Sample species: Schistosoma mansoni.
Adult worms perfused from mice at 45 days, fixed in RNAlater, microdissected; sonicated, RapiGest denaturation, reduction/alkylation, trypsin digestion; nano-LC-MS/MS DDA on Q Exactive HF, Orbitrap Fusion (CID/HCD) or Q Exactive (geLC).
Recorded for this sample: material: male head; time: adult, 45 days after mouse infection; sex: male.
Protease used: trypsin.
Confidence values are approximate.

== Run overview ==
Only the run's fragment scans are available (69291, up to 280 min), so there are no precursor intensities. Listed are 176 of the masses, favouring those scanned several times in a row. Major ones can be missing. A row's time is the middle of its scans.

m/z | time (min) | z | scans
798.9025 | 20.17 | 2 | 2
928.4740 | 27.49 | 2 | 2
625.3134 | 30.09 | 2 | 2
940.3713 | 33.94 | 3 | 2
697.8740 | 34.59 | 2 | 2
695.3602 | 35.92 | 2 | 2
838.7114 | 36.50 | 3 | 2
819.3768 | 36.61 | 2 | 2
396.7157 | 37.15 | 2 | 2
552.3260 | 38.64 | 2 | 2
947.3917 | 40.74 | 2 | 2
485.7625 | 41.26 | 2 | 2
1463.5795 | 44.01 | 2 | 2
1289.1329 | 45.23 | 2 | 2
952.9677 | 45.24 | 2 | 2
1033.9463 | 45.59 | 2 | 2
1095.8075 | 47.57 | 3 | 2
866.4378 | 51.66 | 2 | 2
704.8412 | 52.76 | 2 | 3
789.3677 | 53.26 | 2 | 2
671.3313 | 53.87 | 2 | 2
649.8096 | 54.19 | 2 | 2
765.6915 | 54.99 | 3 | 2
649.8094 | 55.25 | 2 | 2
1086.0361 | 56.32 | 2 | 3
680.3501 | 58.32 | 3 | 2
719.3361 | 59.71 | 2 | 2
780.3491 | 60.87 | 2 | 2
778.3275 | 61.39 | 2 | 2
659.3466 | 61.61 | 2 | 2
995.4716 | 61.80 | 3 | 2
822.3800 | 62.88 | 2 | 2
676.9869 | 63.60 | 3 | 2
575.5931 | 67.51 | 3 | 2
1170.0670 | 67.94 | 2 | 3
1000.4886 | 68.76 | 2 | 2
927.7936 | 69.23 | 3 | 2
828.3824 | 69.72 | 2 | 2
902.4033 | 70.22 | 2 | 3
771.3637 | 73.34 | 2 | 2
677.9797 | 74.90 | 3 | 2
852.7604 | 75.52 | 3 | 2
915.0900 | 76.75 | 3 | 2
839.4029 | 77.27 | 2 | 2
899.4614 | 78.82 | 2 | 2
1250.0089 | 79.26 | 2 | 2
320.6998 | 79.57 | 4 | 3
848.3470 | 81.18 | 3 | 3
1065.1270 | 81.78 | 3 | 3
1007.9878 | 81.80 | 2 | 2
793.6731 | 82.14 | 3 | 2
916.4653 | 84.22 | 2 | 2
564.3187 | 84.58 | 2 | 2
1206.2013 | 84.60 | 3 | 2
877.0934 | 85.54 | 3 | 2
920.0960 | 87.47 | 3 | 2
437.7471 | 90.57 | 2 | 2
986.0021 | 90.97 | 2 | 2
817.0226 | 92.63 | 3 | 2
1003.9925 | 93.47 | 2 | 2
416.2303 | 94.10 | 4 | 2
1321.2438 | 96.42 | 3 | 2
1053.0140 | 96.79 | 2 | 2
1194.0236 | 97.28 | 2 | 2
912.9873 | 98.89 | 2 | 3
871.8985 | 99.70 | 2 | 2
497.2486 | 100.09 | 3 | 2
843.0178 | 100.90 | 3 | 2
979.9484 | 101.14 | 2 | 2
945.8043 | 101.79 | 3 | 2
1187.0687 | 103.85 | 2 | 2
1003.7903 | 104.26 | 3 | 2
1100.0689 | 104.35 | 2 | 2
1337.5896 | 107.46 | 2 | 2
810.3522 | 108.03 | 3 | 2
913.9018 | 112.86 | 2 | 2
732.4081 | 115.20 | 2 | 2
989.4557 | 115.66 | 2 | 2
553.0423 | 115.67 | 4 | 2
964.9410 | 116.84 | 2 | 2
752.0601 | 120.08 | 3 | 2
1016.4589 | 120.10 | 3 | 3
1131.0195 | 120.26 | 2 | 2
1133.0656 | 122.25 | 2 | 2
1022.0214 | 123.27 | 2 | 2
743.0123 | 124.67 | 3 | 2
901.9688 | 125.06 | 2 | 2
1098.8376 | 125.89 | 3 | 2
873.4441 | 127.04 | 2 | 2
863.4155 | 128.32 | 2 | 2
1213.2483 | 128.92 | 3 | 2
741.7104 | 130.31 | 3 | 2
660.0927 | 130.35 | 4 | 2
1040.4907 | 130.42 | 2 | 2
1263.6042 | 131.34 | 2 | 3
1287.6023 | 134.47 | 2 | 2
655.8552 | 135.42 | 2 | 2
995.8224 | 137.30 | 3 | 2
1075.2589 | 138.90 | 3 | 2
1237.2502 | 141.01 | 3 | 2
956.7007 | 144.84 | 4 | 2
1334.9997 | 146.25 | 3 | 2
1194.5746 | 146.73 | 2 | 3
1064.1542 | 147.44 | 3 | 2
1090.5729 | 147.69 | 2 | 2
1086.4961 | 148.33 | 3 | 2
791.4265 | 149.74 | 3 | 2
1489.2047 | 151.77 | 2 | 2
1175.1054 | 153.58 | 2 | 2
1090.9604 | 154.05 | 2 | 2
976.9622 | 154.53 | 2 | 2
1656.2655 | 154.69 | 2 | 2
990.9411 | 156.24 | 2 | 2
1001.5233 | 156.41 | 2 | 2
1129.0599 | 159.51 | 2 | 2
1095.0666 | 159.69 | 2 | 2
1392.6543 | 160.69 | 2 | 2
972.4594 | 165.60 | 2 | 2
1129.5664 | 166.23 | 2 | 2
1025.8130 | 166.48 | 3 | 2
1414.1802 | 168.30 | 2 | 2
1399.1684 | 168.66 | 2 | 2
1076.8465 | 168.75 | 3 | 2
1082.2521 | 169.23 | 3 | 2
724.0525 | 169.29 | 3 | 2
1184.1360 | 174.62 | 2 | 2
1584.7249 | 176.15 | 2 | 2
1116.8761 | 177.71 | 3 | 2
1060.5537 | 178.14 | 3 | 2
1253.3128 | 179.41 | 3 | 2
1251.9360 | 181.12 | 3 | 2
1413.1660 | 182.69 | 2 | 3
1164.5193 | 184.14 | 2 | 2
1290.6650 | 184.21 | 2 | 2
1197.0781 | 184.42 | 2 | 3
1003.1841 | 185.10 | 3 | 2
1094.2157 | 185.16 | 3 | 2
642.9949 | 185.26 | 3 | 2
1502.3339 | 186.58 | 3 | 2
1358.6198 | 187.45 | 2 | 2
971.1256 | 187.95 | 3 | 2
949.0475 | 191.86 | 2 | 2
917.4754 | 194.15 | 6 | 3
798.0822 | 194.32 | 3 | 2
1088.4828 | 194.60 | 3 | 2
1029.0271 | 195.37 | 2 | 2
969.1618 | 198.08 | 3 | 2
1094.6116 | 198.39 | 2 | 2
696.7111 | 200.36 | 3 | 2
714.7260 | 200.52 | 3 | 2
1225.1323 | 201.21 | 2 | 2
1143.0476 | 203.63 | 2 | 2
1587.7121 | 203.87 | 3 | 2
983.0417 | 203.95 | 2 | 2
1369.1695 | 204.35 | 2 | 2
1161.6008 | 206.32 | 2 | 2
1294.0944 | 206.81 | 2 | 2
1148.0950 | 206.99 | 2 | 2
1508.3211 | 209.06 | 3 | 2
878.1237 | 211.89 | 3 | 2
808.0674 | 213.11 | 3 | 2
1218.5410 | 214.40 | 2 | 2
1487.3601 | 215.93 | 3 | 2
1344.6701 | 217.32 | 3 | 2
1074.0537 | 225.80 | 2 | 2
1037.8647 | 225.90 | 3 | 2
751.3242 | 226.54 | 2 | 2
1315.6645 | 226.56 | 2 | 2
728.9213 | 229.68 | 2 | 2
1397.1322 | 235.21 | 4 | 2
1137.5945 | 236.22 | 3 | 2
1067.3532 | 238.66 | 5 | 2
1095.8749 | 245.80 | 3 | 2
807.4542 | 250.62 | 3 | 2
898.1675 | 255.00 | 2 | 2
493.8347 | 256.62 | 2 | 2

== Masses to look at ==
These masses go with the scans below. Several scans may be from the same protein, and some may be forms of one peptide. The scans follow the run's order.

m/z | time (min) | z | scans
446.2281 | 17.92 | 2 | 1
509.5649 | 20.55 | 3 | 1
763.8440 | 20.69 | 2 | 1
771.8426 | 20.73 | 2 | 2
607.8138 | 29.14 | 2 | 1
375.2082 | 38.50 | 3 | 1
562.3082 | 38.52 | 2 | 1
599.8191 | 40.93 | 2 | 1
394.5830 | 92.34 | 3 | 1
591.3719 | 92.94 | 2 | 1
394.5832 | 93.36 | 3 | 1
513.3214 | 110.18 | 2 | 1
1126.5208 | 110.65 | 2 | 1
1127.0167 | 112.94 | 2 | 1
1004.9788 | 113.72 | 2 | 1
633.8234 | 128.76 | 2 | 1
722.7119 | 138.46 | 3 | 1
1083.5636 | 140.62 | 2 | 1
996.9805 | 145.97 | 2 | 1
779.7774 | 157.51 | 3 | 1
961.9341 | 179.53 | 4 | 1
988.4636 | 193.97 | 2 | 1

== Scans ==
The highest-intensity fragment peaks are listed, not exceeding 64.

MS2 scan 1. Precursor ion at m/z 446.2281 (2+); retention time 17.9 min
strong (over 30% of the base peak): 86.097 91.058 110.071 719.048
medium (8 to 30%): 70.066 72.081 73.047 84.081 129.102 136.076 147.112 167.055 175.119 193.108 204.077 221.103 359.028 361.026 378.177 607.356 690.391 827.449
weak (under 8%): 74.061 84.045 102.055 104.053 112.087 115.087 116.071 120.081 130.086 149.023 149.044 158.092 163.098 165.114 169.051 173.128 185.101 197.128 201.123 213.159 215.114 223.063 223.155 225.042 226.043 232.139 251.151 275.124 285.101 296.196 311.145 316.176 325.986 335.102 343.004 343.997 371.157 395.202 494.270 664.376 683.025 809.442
Match: HM[Oxidation]LVYGR
ID confidence: secure
Other candidates: none
Source protein: Mitochondrial-processing peptidase subunit beta (A0A3Q0KC72)
Fragment annotation:
175.12	y1 +R
232.14	y2 +G
395.20	y3 +Y
494.27	y4 +V
607.36	y5 +L
285.10	b2 +HM[Oxidation]
158.09	y1-NH3
215.11	y2-NH3
378.18	y3-NH3
690.39	y6-CH4SO
221.10	b2-CH4SO
72.08	V immonium
86.10	L/I immonium
104.05	M immonium
110.07	H immonium
112.09	R-NH3 immonium
136.08	Y immonium

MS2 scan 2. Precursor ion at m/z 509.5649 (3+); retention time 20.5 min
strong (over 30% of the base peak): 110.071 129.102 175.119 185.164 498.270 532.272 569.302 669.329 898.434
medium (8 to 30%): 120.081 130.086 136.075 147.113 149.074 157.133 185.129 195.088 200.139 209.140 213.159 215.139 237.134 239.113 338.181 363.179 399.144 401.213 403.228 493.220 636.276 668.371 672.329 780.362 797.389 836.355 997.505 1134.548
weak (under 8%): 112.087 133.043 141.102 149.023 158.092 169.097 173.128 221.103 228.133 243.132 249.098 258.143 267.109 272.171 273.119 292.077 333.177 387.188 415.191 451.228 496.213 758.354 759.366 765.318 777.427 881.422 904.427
Match: MC[Carbamidomethyl]THVTQHEIDR
ID confidence: secure
Other candidates: none
Source protein: Mitochondrial-processing peptidase subunit beta (A0A3Q0KC72)
Fragment annotation:
175.12	y1 +R
403.23	y3 +ID
532.27	y4 +E
669.33	y5 +H
797.39	y6 +Q
898.43	y7 +T
997.51	y8 +V
292.08	b2 +MC[Carbamidomethyl]
158.09	y1-NH3
273.12	y2-NH3
780.36	y6-NH3
338.18	internal THV
399.14	internal C[Carbamidomethyl]TH
496.21	internal TQHE
110.07	H immonium
112.09	R-NH3 immonium
133.04	C(cam) immonium

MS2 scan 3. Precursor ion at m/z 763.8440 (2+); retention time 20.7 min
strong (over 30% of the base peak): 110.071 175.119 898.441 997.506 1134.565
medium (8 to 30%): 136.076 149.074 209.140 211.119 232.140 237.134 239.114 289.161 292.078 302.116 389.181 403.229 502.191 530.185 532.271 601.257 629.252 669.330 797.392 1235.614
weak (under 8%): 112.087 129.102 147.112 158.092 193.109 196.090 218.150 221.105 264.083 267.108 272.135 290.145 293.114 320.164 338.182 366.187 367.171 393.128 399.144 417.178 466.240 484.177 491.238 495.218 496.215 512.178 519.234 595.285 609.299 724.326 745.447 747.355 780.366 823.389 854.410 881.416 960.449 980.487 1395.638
The same neutral mass as scan 2, at another charge and at about the same time. Recurring here: scan 2's b2, y1, y3, y4, y5, y6, y7 and y8.
Match: MC[Carbamidomethyl]THVTQHEIDR
ID confidence: secure
Other candidates: none
Source protein: Mitochondrial-processing peptidase subunit beta (A0A3Q0KC72)
Fragment annotation:
175.12	y1 +R
290.15	y2 +D
403.23	y3 +I
532.27	y4 +E
669.33	y5 +H
797.39	y6 +Q
898.44	y7 +T
997.51	y8 +V
1134.57	y9 +H
1235.61	y10 +T
1395.64	y11 +C[Carbamidomethyl]
292.08	b2 +MC[Carbamidomethyl]
393.13	b3 +T
530.19	b4 +H
629.25	b5 +V
158.09	y1-NH3
272.14	y2-H2O
780.37	y6-NH3
881.42	y7-NH3
980.49	y8-NH3
609.30	y10-H2O^2+
512.18	b4-H2O
264.08	a2
502.19	a4
601.26	a5
209.14	internal HV-CO
211.12	internal TH-CO
221.11	internal TH-H2O
237.13	internal HV
239.11	internal TH
267.11	internal HE
338.18	internal THV
367.17	internal TQH
399.14	internal C[Carbamidomethyl]TH
466.24	internal HVTQ
495.22	internal HEID
496.22	internal TQHE
110.07	H immonium
112.09	R-NH3 immonium

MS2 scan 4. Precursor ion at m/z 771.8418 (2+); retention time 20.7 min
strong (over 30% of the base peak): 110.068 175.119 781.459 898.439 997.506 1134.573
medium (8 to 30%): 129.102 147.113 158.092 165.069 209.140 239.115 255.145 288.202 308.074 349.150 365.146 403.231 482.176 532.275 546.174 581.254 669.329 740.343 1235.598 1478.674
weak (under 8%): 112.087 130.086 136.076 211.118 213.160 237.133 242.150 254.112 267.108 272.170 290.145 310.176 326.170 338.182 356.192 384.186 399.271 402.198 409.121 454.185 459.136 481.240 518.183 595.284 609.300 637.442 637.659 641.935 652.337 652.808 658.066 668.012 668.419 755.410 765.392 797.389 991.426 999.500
Compared with scan 3, the neutral mass is about 16.00 Da heavier. The peaks in common include scan 3's y3, y4, y5, y6, y7, y8, y9 and y10. Moved by the same mass: that scan's b2 to 308.07, b3 to 409.12, b4 to 546.17.
Match: M[Oxidation]C[Carbamidomethyl]THVTQHEIDR
ID confidence: secure
Other candidates: none
Source protein: Mitochondrial-processing peptidase subunit beta (A0A3Q0KC72)
Fragment annotation:
175.12	y1 +R
290.15	y2 +D
403.23	y3 +I
532.28	y4 +E
669.33	y5 +H
797.39	y6 +Q
898.44	y7 +T
997.51	y8 +V
1134.57	y9 +H
1235.60	y10 +T
308.07	b2 +M[Oxidation]C[Carbamidomethyl]
409.12	b3 +T
546.17	b4 +H
158.09	y1-NH3
609.30	y10-H2O^2+
581.25	b5-CH4SO
518.18	a4
209.14	internal HV-CO
211.12	internal TH-CO
237.13	internal HV
239.12	internal TH
267.11	internal HE
338.18	internal THV
112.09	R-NH3 immonium

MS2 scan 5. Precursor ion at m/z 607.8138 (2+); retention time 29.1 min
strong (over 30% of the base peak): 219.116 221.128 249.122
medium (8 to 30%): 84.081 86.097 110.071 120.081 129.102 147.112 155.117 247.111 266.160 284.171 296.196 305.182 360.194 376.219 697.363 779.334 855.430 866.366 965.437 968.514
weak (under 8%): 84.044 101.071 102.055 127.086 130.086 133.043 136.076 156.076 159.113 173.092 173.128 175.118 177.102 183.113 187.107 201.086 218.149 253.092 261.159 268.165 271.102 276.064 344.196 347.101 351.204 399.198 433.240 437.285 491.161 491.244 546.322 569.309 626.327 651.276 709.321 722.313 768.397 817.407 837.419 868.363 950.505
Match: M[Oxidation]VLSAAGGIDHK
ID confidence: secure
Other candidates: none
Source protein: Mitochondrial-processing peptidase subunit beta (A0A3Q0KC72)
Fragment annotation:
147.11	y1 +K
284.17	y2 +H
399.20	y3 +D
626.33	y6 +GGI
697.36	y7 +A
768.40	y8 +A
855.43	y9 +S
968.51	y10 +L
247.11	b2 +M[Oxidation]V
360.19	b3 +L
129.10	y1-H2O
130.09	y1-NH3
266.16	y2-H2O
837.42	y9-H2O
950.51	y10-H2O
183.11	b2-CH4SO
296.20	b3-CH4SO
219.12	a2
84.08	K-NH3 immonium
86.10	L/I immonium
110.07	H immonium
Likely co-fragmented peptide: TFVSGAC[Carbamidomethyl]DASAK (2+), giving y2 218.15, b2 249.12, y3 305.18, y4 376.22, y5 491.24, y6 651.28, y7 722.31, y8 779.33, y9 866.37, y10 965.44

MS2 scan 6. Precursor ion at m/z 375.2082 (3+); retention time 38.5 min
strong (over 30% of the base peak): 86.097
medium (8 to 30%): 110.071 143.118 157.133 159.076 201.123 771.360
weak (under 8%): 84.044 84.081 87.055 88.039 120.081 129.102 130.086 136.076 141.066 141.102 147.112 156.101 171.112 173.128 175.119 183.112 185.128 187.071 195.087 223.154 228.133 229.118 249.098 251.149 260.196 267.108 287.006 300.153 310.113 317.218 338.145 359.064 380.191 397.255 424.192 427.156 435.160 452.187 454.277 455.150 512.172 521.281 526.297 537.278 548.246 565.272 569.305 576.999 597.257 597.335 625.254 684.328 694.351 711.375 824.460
Match: IDALNAEHIK
ID confidence: secure
Other candidates: none
Source protein: Mitochondrial-processing peptidase subunit beta (A0A3Q0KC72)
Fragment annotation:
147.11	y1 +K
260.20	y2 +I
397.26	y3 +H
526.30	y4 +E
597.34	y5 +A
711.38	y6 +N
824.46	y7 +L
229.12	b2 +ID
300.15	b3 +A
129.10	y1-H2O
130.09	y1-NH3
694.35	y6-NH3
201.12	a2
157.13	internal AL-CO
159.08	internal DA-CO
185.13	internal AL
187.07	internal DA
223.15	internal HI-CO
228.13	internal LN
249.10	internal EH-H2O
251.15	internal HI
267.11	internal EH
338.15	internal AEH
380.19	internal EHI
452.19	internal NAEH
84.04	E-H2O immonium
84.08	K-NH3 immonium
86.10	L/I immonium
87.06	N immonium
88.04	D immonium
110.07	H immonium
Likely co-fragmented peptide: GLALSDDHGIK (3+), giving b2 171.11, y3 317.22, y4 454.28, y5 569.31, y6 684.33, y7 771.36

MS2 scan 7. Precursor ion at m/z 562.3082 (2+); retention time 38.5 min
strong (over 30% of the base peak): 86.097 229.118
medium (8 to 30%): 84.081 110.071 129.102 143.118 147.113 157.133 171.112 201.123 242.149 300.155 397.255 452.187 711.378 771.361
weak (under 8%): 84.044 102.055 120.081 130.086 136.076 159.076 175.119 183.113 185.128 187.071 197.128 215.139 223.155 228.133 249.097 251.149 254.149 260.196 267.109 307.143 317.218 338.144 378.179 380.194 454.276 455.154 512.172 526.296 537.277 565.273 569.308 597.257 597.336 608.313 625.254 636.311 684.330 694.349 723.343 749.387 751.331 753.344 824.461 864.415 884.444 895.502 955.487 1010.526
The same neutral mass as scan 6, in a different charge state and at about the same time. The peaks in common include that scan's b3, y1, y2, y3, y4, y5, y6 and y7.
Match: IDALNAEHIK
ID confidence: secure
Other candidates: none
Source protein: Mitochondrial-processing peptidase subunit beta (A0A3Q0KC72)
Fragment annotation:
147.11	y1 +K
260.20	y2 +I
397.26	y3 +H
526.30	y4 +E
597.34	y5 +A
711.38	y6 +N
824.46	y7 +L
895.50	y8 +A
1010.53	y9 +D
229.12	b2 +ID
300.16	b3 +A
864.42	b8
129.10	y1-H2O
130.09	y1-NH3
694.35	y6-NH3
201.12	a2
157.13	internal AL-CO
159.08	internal DA-CO
185.13	internal AL
187.07	internal DA
223.16	internal HI-CO
228.13	internal LN
249.10	internal EH-H2O
251.15	internal HI
267.11	internal EH
338.14	internal AEH
380.19	internal EHI
452.19	internal NAEH
84.04	E-H2O immonium
84.08	K-NH3 immonium
86.10	L/I immonium
102.06	E immonium
110.07	H immonium
Likely co-fragmented peptide: GLALSDDHGIK (2+), giving b2 171.11, b3 242.15, y3 317.22, y4 454.28, y6 684.33, y7 771.36, y8 884.44, y9 955.49

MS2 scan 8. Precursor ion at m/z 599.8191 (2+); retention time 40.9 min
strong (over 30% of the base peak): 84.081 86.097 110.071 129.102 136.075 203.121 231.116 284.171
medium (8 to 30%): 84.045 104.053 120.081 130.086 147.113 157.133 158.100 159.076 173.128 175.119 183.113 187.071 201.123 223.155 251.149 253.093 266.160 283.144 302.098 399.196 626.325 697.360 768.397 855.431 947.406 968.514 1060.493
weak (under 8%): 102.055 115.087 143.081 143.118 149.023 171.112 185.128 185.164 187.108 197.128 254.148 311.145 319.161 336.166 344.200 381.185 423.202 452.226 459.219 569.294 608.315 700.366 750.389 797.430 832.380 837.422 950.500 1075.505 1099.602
Against scan 5, the neutral mass is about 15.99 Da lighter. The peaks in common include that scan's y1, y2, y3, y6, y7, y8, y9 and y10. Moved by the same mass: scan 5's b2 to 231.12, b3 to 344.20.
Match: MVLSAAGGIDHK
ID confidence: probable
Other candidates: none
Source protein: Mitochondrial-processing peptidase subunit beta (A0A3Q0KC72)
Fragment annotation:
147.11	y1 +K
284.17	y2 +H
399.20	y3 +D
626.33	y6 +GGI
697.36	y7 +A
768.40	y8 +A
855.43	y9 +S
968.51	y10 +L
231.12	b2 +MV
344.20	b3 +L
129.10	y1-H2O
130.09	y1-NH3
266.16	y2-H2O
381.19	y3-H2O
608.32	y6-H2O
750.39	y8-H2O
837.42	y9-H2O
950.50	y10-H2O
203.12	a2
115.09	internal AA-CO
143.08	internal AA
143.12	internal GI-CO
159.08	internal SA
171.11	internal GI
173.13	internal LS-CO
183.11	internal LS-H2O
201.12	internal LS
253.09	internal DH
84.08	K-NH3 immonium
86.10	L/I immonium
104.05	M immonium
110.07	H immonium

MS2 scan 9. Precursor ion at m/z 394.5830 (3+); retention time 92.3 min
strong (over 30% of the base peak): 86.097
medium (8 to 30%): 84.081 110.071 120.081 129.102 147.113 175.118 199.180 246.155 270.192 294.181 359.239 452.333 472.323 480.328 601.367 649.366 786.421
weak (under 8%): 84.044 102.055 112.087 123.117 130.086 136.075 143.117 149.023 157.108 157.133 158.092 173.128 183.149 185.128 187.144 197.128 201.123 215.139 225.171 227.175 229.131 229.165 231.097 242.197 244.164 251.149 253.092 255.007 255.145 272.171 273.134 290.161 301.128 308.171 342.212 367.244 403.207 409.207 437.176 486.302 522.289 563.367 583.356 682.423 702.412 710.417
Match: RIPITELLAR
ID confidence: secure
Other candidates: none
Source protein: Mitochondrial-processing peptidase subunit beta (A0A3Q0KC72)
Fragment annotation:
175.12	y1 +R
246.16	y2 +A
359.24	y3 +L
472.32	y4 +L
601.37	y5 +E
702.41	y6 +T
270.19	b2 +RI
367.24	b3 +P
480.33	b4 +I
710.42	b6 +TE
157.11	y1-H2O
158.09	y1-NH3
229.13	y2-NH3
342.21	y3-NH3
583.36	y5-H2O
563.37	b5-H2O
242.20	a2
452.33	a4
682.42	a6
157.13	internal LA-CO
185.13	internal LA
187.14	internal IT-CO
197.13	internal IT-H2O
199.18	internal LL-CO
215.14	internal IT
227.18	internal LL
231.10	internal TE
84.04	E-H2O immonium
86.10	L/I immonium
102.06	E immonium
112.09	R-NH3 immonium

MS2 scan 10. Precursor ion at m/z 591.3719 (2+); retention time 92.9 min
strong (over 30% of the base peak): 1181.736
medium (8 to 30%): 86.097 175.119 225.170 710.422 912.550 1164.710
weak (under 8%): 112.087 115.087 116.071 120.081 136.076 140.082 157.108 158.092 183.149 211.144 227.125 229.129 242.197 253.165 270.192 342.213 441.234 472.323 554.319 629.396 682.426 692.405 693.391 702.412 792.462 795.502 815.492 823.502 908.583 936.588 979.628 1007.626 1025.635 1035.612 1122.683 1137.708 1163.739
Same neutral mass as scan 9, at another charge. Recurring here: scan 9's b2, b6, y1, y4 and y6.
Match: RIPITELLAR
ID confidence: secure
Other candidates: none
Source protein: Mitochondrial-processing peptidase subunit beta (A0A3Q0KC72)
Fragment annotation:
175.12	y1 +R
472.32	y4 +LLA
702.41	y6 +TE
815.49	y7 +I
912.55	y8 +P
1025.64	y9 +I
270.19	b2 +RI
710.42	b6
823.50	b7 +L
936.59	b8 +L
1007.63	b9 +A
157.11	y1-H2O
158.09	y1-NH3
229.13	y2-NH3
342.21	y3-NH3
253.17	b2-NH3
692.41	b6-H2O
693.39	b6-NH3
242.20	a2
682.43	a6
795.50	a7
979.63	a9
1181.74	precursor
441.23	internal PITE
554.32	internal PITEL
86.10	L/I immonium
112.09	R-NH3 immonium

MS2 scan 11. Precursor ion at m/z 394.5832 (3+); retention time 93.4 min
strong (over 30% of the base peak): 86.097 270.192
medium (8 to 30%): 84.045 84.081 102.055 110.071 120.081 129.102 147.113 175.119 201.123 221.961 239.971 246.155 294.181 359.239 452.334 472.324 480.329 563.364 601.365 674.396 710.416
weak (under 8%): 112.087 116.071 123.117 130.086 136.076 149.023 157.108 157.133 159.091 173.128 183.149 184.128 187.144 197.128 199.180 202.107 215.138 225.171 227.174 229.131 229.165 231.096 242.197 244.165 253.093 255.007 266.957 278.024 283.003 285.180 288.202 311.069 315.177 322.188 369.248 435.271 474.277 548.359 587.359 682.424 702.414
Same precursor as scan 9. The peaks in common include scan 9's b4, b6, y1, y2, y3, y4, y5 and y6.
Match: RIPITELLAR
ID confidence: secure
Other candidates: none
Source protein: Mitochondrial-processing peptidase subunit beta (A0A3Q0KC72)
Fragment annotation:
175.12	y1 +R
246.16	y2 +A
359.24	y3 +L
472.32	y4 +L
601.37	y5 +E
702.41	y6 +T
270.19	b2 +RI
184.13	b3^2+ +P
480.33	b4 +I
710.42	b6 +TE
157.11	y1-H2O
229.13	y2-NH3
563.36	b5-H2O
242.20	a2
452.33	a4
682.42	a6
187.14	internal IT-CO
197.13	internal IT-H2O
199.18	internal LL-CO
215.14	internal IT
227.17	internal LL
231.10	internal TE
84.05	E-H2O immonium
86.10	L/I immonium
102.06	E immonium
112.09	R-NH3 immonium

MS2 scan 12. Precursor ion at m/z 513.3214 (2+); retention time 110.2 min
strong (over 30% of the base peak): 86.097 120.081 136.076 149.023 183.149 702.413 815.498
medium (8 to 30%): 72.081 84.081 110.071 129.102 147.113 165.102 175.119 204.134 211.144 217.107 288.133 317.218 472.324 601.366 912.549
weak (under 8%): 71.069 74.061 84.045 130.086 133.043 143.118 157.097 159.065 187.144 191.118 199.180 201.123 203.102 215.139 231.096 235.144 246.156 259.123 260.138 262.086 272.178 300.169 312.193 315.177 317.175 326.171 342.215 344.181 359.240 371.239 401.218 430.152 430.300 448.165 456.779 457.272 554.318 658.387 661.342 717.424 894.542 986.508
Against scan 9, the neutral mass is about 156.10 Da lighter. Shared peaks include scan 9's y1, y2, y3, y4, y5 and y6. Moved by the same mass: that scan's b3 to 211.14 (b2 here), b6 to 554.32 (b5 here).
Match: IPITELLAR
ID confidence: secure
Other candidates: none
Source protein: Mitochondrial-processing peptidase subunit beta (A0A3Q0KC72)
Fragment annotation:
175.12	y1 +R
246.16	y2 +A
359.24	y3 +L
472.32	y4 +L
601.37	y5 +E
702.41	y6 +T
815.50	y7 +I
912.55	y8 +P
456.78	y8^2+
211.14	b2 +IP
554.32	b5 +ITE
342.22	y3-NH3
894.54	y8-H2O
183.15	a2
187.14	internal IT-CO
203.10	internal TE-CO
215.14	internal IT
231.10	internal TE
312.19	internal PIT
326.17	internal ITE-H2O
344.18	internal ITE
74.06	T immonium
84.05	E-H2O immonium
86.10	L/I immonium

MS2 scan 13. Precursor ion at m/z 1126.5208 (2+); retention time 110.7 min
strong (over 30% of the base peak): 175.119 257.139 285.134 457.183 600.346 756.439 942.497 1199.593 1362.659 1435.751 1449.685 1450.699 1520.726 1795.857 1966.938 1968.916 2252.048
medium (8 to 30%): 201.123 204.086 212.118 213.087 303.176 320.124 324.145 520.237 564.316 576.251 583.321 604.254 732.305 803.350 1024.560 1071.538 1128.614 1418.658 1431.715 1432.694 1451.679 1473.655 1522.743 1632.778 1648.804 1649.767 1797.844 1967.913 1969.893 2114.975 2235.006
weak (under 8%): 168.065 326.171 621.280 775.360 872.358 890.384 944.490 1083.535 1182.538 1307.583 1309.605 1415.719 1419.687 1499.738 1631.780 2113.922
Match: HFGDFQASYQEGEGVPSLQR
ID confidence: secure
Other candidates: none
Source protein: Mitochondrial-processing peptidase subunit beta (A0A3Q0KC72)
Fragment annotation:
175.12	y1 +R
303.18	y2 +Q
600.35	y5 +PSL
756.44	y7 +GV
942.50	y9 +GE
1071.54	y10 +E
1199.59	y11 +Q
1362.66	y12 +Y
1449.69	y13 +S
1520.73	y14 +A
1648.80	y15 +Q
1795.86	y16 +F
1967.91	y18 +GD
2114.98	y19 +F
285.13	b2 +HF
457.18	b4 +GD
604.25	b5 +F
732.31	b6 +Q
803.35	b7 +A
890.38	b8 +S
583.32	y5-NH3
1432.69	y13-NH3
1631.78	y15-NH3
324.15	b3-H2O
872.36	b8-H2O
257.14	a2
201.12	internal SL
320.12	internal FGD
1450.70	y13 isotope
1632.78	y15-NH3 isotope

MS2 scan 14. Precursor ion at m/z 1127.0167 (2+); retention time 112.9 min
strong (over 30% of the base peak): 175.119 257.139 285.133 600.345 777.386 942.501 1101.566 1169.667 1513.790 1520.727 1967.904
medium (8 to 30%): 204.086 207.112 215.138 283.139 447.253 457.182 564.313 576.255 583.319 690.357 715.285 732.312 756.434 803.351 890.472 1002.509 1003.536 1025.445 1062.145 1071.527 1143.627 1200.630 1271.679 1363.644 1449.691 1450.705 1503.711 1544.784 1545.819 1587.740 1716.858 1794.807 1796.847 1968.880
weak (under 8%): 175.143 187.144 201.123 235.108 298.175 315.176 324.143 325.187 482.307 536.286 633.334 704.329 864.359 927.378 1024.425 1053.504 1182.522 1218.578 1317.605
Match: HFGDFQASYQEGEGVPSLQR picked at isotope +1
ID confidence: probable
Other candidates: none
Source protein: Mitochondrial-processing peptidase subunit beta (A0A3Q0KC72)
Fragment annotation:
175.12	y1 +R
600.35	y5
756.43	y7 +GV
942.50	y9 +GE
1449.69	y13
1520.73	y14 +A
1967.90	y18
285.13	b2 +HF
457.18	b4 +GD
732.31	b6 +FQ
803.35	b7 +A
583.32	y5-NH3
1503.71	y14-NH3
324.14	b3-H2O
715.29	b6-NH3
257.14	a2
298.18	internal PSL
1450.71	y13 isotope

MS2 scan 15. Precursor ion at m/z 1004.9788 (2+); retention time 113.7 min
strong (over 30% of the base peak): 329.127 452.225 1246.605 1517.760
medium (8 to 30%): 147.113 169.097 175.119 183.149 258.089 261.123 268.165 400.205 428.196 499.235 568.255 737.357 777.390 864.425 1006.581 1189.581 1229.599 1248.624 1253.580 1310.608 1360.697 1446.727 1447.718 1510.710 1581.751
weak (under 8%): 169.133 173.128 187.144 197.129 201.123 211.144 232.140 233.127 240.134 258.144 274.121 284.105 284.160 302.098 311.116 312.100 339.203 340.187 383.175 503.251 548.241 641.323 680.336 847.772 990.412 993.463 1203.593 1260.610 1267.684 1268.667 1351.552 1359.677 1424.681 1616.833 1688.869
Match: C[Carbamidomethyl]PAVASIGPVETM[Oxidation]LDYNR
ID confidence: secure
Other candidates: none
Source protein: Mitochondrial-processing peptidase subunit beta (A0A3Q0KC72)
Fragment annotation:
175.12	y1 +R
452.23	y3 +YN
680.34	y5 +LD
1253.58	y10
1310.61	y11 +G
1510.71	y13 +SI
1581.75	y14 +A
258.09	b2 +C[Carbamidomethyl]P
329.13	b3 +A
428.20	b4 +V
499.24	b5 +A
864.43	y7-CH4SO
993.46	y8-CH4SO
1189.58	y10-CH4SO
1246.61	y11-CH4SO
1446.73	y13-CH4SO
1517.76	y14-CH4SO
1616.83	y15-CH4SO
311.12	b3-H2O
568.26	b6-H2O
1424.68	b14-H2O
240.13	internal VAS-H2O
258.14	internal VAS
268.17	internal PAV
339.20	internal PAVA
1447.72	y13-CH4SO isotope

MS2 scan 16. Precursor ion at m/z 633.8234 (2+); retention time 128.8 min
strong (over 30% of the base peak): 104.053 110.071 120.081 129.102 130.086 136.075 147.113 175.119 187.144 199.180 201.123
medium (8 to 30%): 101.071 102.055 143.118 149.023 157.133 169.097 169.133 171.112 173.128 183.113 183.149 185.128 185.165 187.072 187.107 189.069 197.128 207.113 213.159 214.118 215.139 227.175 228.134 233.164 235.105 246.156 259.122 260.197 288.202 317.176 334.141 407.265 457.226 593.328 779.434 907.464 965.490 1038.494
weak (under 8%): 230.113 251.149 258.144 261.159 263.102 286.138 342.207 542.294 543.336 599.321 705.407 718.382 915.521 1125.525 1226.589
Match: MGLGESVGEFLK
ID confidence: secure
Other candidates: none
Source protein: Mitochondrial-processing peptidase subunit beta (A0A3Q0KC72)
Fragment annotation:
147.11	y1 +K
260.20	y2 +L
407.27	y3 +F
593.33	y5 +GE
779.43	y7 +SV
965.49	y9 +GE
189.07	b2 +MG
129.10	y1-H2O
130.09	y1-NH3
228.13	internal GLG
286.14	internal VGE
334.14	internal GEF
102.06	E immonium
104.05	M immonium
120.08	F immonium

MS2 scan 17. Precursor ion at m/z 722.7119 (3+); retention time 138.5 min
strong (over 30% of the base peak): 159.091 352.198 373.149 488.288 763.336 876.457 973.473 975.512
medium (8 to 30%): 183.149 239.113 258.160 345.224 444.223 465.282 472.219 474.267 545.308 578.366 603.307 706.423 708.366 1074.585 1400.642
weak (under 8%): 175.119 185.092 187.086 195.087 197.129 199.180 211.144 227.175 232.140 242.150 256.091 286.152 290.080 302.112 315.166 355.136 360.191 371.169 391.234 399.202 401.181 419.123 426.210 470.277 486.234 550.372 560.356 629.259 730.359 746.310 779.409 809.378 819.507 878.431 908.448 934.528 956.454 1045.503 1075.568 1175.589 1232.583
Match: THLLLQLDGTTPIC[Carbamidomethyl]EEIGR
ID confidence: secure
Other candidates: none
Source protein: Mitochondrial-processing peptidase subunit beta (A0A3Q0KC72)
Fragment annotation:
175.12	y1 +R
232.14	y2 +G
345.22	y3 +I
474.27	y4 +E
603.31	y5 +E
763.34	y6 +C[Carbamidomethyl]
973.47	y8 +PI
1232.58	y11 +GTT
239.11	b2 +TH
352.20	b3 +L
465.28	b4 +L
578.37	b5 +L
706.42	b6 +Q
819.51	b7 +L
934.53	b8 +D
746.31	y6-NH3
956.45	y8-NH3
560.36	b5-H2O
1074.59	b10-H2O
1075.57	b10-NH3
550.37	a5
183.15	internal PI-CO
199.18	internal LL-CO
211.14	internal PI
227.18	internal LL
242.15	internal LQ
290.08	internal C[Carbamidomethyl]E
419.12	internal C[Carbamidomethyl]EE
472.22	internal TPIC[Carbamidomethyl]
629.26	internal PIC[Carbamidomethyl]EE

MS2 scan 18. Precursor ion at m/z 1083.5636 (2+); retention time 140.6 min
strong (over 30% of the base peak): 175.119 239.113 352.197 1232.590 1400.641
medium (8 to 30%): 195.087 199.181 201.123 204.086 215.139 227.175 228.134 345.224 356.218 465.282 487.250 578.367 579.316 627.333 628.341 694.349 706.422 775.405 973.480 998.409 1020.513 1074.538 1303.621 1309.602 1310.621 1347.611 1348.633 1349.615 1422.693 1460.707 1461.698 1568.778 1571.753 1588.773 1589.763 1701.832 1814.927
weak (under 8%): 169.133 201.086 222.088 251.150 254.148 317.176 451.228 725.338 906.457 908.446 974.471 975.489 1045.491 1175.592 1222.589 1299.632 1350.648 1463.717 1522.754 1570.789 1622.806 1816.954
The same neutral mass as scan 17, at another charge, but 2 min later. Shared peaks include scan 17's b3, b4, b5, b6, y1, y3, y8 and y11.
Match: THLLLQLDGTTPIC[Carbamidomethyl]EEIGR
ID confidence: secure
Other candidates: none
Source protein: Mitochondrial-processing peptidase subunit beta (A0A3Q0KC72)
Fragment annotation:
175.12	y1 +R
345.22	y3 +IG
973.48	y8
1074.54	y9 +T
1232.59	y11 +GT
1347.61	y12 +D
1460.71	y13 +L
1588.77	y14 +Q
1701.83	y15 +L
1814.93	y16 +L
239.11	b2 +TH
352.20	b3 +L
465.28	b4 +L
578.37	b5 +L
706.42	b6 +Q
1571.75	y14-NH3
199.18	internal LL-CO
227.18	internal LL
251.15	internal HL
1461.70	y13 isotope

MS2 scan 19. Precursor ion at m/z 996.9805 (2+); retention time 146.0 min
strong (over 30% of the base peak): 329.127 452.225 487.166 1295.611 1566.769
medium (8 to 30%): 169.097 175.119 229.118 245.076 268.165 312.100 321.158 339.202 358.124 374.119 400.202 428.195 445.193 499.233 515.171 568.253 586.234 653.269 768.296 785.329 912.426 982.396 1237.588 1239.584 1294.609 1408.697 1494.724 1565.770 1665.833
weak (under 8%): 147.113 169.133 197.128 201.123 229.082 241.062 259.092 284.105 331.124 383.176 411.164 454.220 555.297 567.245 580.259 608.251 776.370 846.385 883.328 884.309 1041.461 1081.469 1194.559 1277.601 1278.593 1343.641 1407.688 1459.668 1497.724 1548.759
Relative to scan 15, this peptide measures about 16.00 Da lighter. Recurring here: scan 15's b3, b4, b5, y1 and y3. Shifted by that mass: that scan's y10 to 1237.59, y11 to 1294.61, y13 to 1494.72, y14 to 1565.77.
Match: C[Carbamidomethyl]PAVASIGPVETMLDYNR
ID confidence: secure
Other candidates: none
Source protein: Mitochondrial-processing peptidase subunit beta (A0A3Q0KC72)
Fragment annotation:
175.12	y1 +R
452.23	y3 +YN
912.43	y7
1041.46	y8 +E
1237.59	y10 +PV
1294.61	y11 +G
1407.69	y12 +I
1494.72	y13 +S
1565.77	y14 +A
329.13	b3 +C[Carbamidomethyl]PA
428.20	b4 +V
499.23	b5 +A
568.25	b6-H2O
1295.61	b13-H2O
1408.70	b14-H2O
400.20	a4
169.10	internal PA
169.13	internal PV-CO
197.13	internal PV
201.12	internal SI
229.12	internal VE
268.17	internal PAV
339.20	internal PAVA

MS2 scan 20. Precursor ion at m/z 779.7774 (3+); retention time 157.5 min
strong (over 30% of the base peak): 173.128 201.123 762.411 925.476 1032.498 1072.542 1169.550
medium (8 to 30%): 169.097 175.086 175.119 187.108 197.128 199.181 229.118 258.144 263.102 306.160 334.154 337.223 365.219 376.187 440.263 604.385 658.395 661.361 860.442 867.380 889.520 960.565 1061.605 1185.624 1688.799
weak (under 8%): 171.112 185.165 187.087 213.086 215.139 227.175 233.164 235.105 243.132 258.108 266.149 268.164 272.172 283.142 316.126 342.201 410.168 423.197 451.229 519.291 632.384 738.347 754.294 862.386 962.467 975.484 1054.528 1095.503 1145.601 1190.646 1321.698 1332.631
Match: unknown

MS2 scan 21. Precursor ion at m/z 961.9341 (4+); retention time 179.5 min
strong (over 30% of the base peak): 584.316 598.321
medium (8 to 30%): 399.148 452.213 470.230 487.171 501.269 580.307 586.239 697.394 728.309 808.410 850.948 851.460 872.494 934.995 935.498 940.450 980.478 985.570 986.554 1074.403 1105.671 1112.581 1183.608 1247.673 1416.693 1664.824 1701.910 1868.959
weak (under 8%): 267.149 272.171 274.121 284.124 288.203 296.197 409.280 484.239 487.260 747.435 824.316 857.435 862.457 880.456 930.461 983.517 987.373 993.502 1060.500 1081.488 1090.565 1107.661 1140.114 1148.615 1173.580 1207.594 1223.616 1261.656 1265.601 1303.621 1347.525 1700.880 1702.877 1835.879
Match: no confident match

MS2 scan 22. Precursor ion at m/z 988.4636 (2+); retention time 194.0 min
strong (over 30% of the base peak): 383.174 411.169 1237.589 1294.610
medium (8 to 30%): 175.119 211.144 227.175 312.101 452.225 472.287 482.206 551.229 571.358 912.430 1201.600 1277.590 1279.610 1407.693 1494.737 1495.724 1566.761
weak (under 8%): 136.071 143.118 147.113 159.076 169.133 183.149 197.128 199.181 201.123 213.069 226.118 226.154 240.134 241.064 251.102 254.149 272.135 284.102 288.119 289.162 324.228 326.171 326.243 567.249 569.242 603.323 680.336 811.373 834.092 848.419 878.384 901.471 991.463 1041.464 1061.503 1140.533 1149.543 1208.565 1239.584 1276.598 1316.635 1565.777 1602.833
Against scan 19, the neutral mass is about 17.03 Da lighter. Recurring here: scan 19's y1, y3, y7, y8, y10, y11, y12 and y13. Moved by the same mass: that scan's b3 to 312.10, b4 to 411.17, b5 to 482.21.
Match: C[Pyro-carbamidomethyl]PAVASIGPVETMLDYNR
ID confidence: favoured
Other candidates: none
Source protein: Mitochondrial-processing peptidase subunit beta (A0A3Q0KC72), if the peptide is right
Fragment annotation:
175.12	y1 +R
289.16	y2 +N
452.23	y3 +Y
567.25	y4 +D
680.34	y5 +L
811.37	y6 +M
912.43	y7 +T
1041.46	y8 +E
1140.53	y9 +V
1237.59	y10 +P
1294.61	y11 +G
1407.69	y12 +I
1494.74	y13 +S
241.06	b2 +C[Pyro-carbamidomethyl]P
312.10	b3 +A
411.17	b4 +V
482.21	b5 +A
569.24	b6 +S
272.14	y2-NH3
1276.60	y11-H2O
1277.59	y11-NH3
551.23	b6-H2O
213.07	a2
284.10	a3
383.17	a4
159.08	internal AS
169.13	internal PV-CO
197.13	internal PV
201.12	internal SI
254.15	internal GPV
326.17	internal PVE

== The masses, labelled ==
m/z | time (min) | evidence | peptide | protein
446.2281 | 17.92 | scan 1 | HM[Oxidation]LVYGR | Mitochondrial-processing peptidase subunit beta (A0A3Q0KC72)
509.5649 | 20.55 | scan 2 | MC[Carbamidomethyl]THVTQHEIDR | Mitochondrial-processing peptidase subunit beta (A0A3Q0KC72)
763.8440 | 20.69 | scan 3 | MC[Carbamidomethyl]THVTQHEIDR | Mitochondrial-processing peptidase subunit beta (A0A3Q0KC72)
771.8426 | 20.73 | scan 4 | M[Oxidation]C[Carbamidomethyl]THVTQHEIDR | Mitochondrial-processing peptidase subunit beta (A0A3Q0KC72)
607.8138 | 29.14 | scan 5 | M[Oxidation]VLSAAGGIDHK | Mitochondrial-processing peptidase subunit beta (A0A3Q0KC72)
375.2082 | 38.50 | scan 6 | IDALNAEHIK | Mitochondrial-processing peptidase subunit beta (A0A3Q0KC72)
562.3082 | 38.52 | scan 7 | IDALNAEHIK | Mitochondrial-processing peptidase subunit beta (A0A3Q0KC72)
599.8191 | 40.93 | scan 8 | MVLSAAGGIDHK | Mitochondrial-processing peptidase subunit beta (A0A3Q0KC72)
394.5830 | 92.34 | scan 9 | RIPITELLAR | Mitochondrial-processing peptidase subunit beta (A0A3Q0KC72)
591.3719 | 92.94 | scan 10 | RIPITELLAR | Mitochondrial-processing peptidase subunit beta (A0A3Q0KC72)
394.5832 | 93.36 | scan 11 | RIPITELLAR | Mitochondrial-processing peptidase subunit beta (A0A3Q0KC72)
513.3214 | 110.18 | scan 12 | IPITELLAR | Mitochondrial-processing peptidase subunit beta (A0A3Q0KC72)
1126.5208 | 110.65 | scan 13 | HFGDFQASYQEGEGVPSLQR | Mitochondrial-processing peptidase subunit beta (A0A3Q0KC72)
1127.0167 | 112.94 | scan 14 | HFGDFQASYQEGEGVPSLQR picked at isotope +1 | Mitochondrial-processing peptidase subunit beta (A0A3Q0KC72)
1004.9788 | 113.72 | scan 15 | C[Carbamidomethyl]PAVASIGPVETM[Oxidation]LDYNR | Mitochondrial-processing peptidase subunit beta (A0A3Q0KC72)
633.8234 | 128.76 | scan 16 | MGLGESVGEFLK | Mitochondrial-processing peptidase subunit beta (A0A3Q0KC72)
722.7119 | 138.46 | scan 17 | THLLLQLDGTTPIC[Carbamidomethyl]EEIGR | Mitochondrial-processing peptidase subunit beta (A0A3Q0KC72)
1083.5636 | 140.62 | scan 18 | THLLLQLDGTTPIC[Carbamidomethyl]EEIGR | Mitochondrial-processing peptidase subunit beta (A0A3Q0KC72)
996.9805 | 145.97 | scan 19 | C[Carbamidomethyl]PAVASIGPVETMLDYNR | Mitochondrial-processing peptidase subunit beta (A0A3Q0KC72)
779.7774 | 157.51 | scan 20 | unassigned | -
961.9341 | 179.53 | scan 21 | unassigned | -
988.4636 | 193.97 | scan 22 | C[Pyro-carbamidomethyl]PAVASIGPVETMLDYNR (uncertain) | Mitochondrial-processing peptidase subunit beta (A0A3Q0KC72), if the peptide is right

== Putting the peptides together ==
- Scans 1, 2, 3, 4, 5, 6, 7, 8, 9, 10, 11, 12, 13, 14, 15, 16, 17, 18 and 19: 10 peptides of Mitochondrial-processing peptidase subunit beta (A0A3Q0KC72). These scans cover residues 222-233, 242-261, 357-368, 373-384, 391-436 and 447-464 of its 474 residues. Scan 22 may belong here too.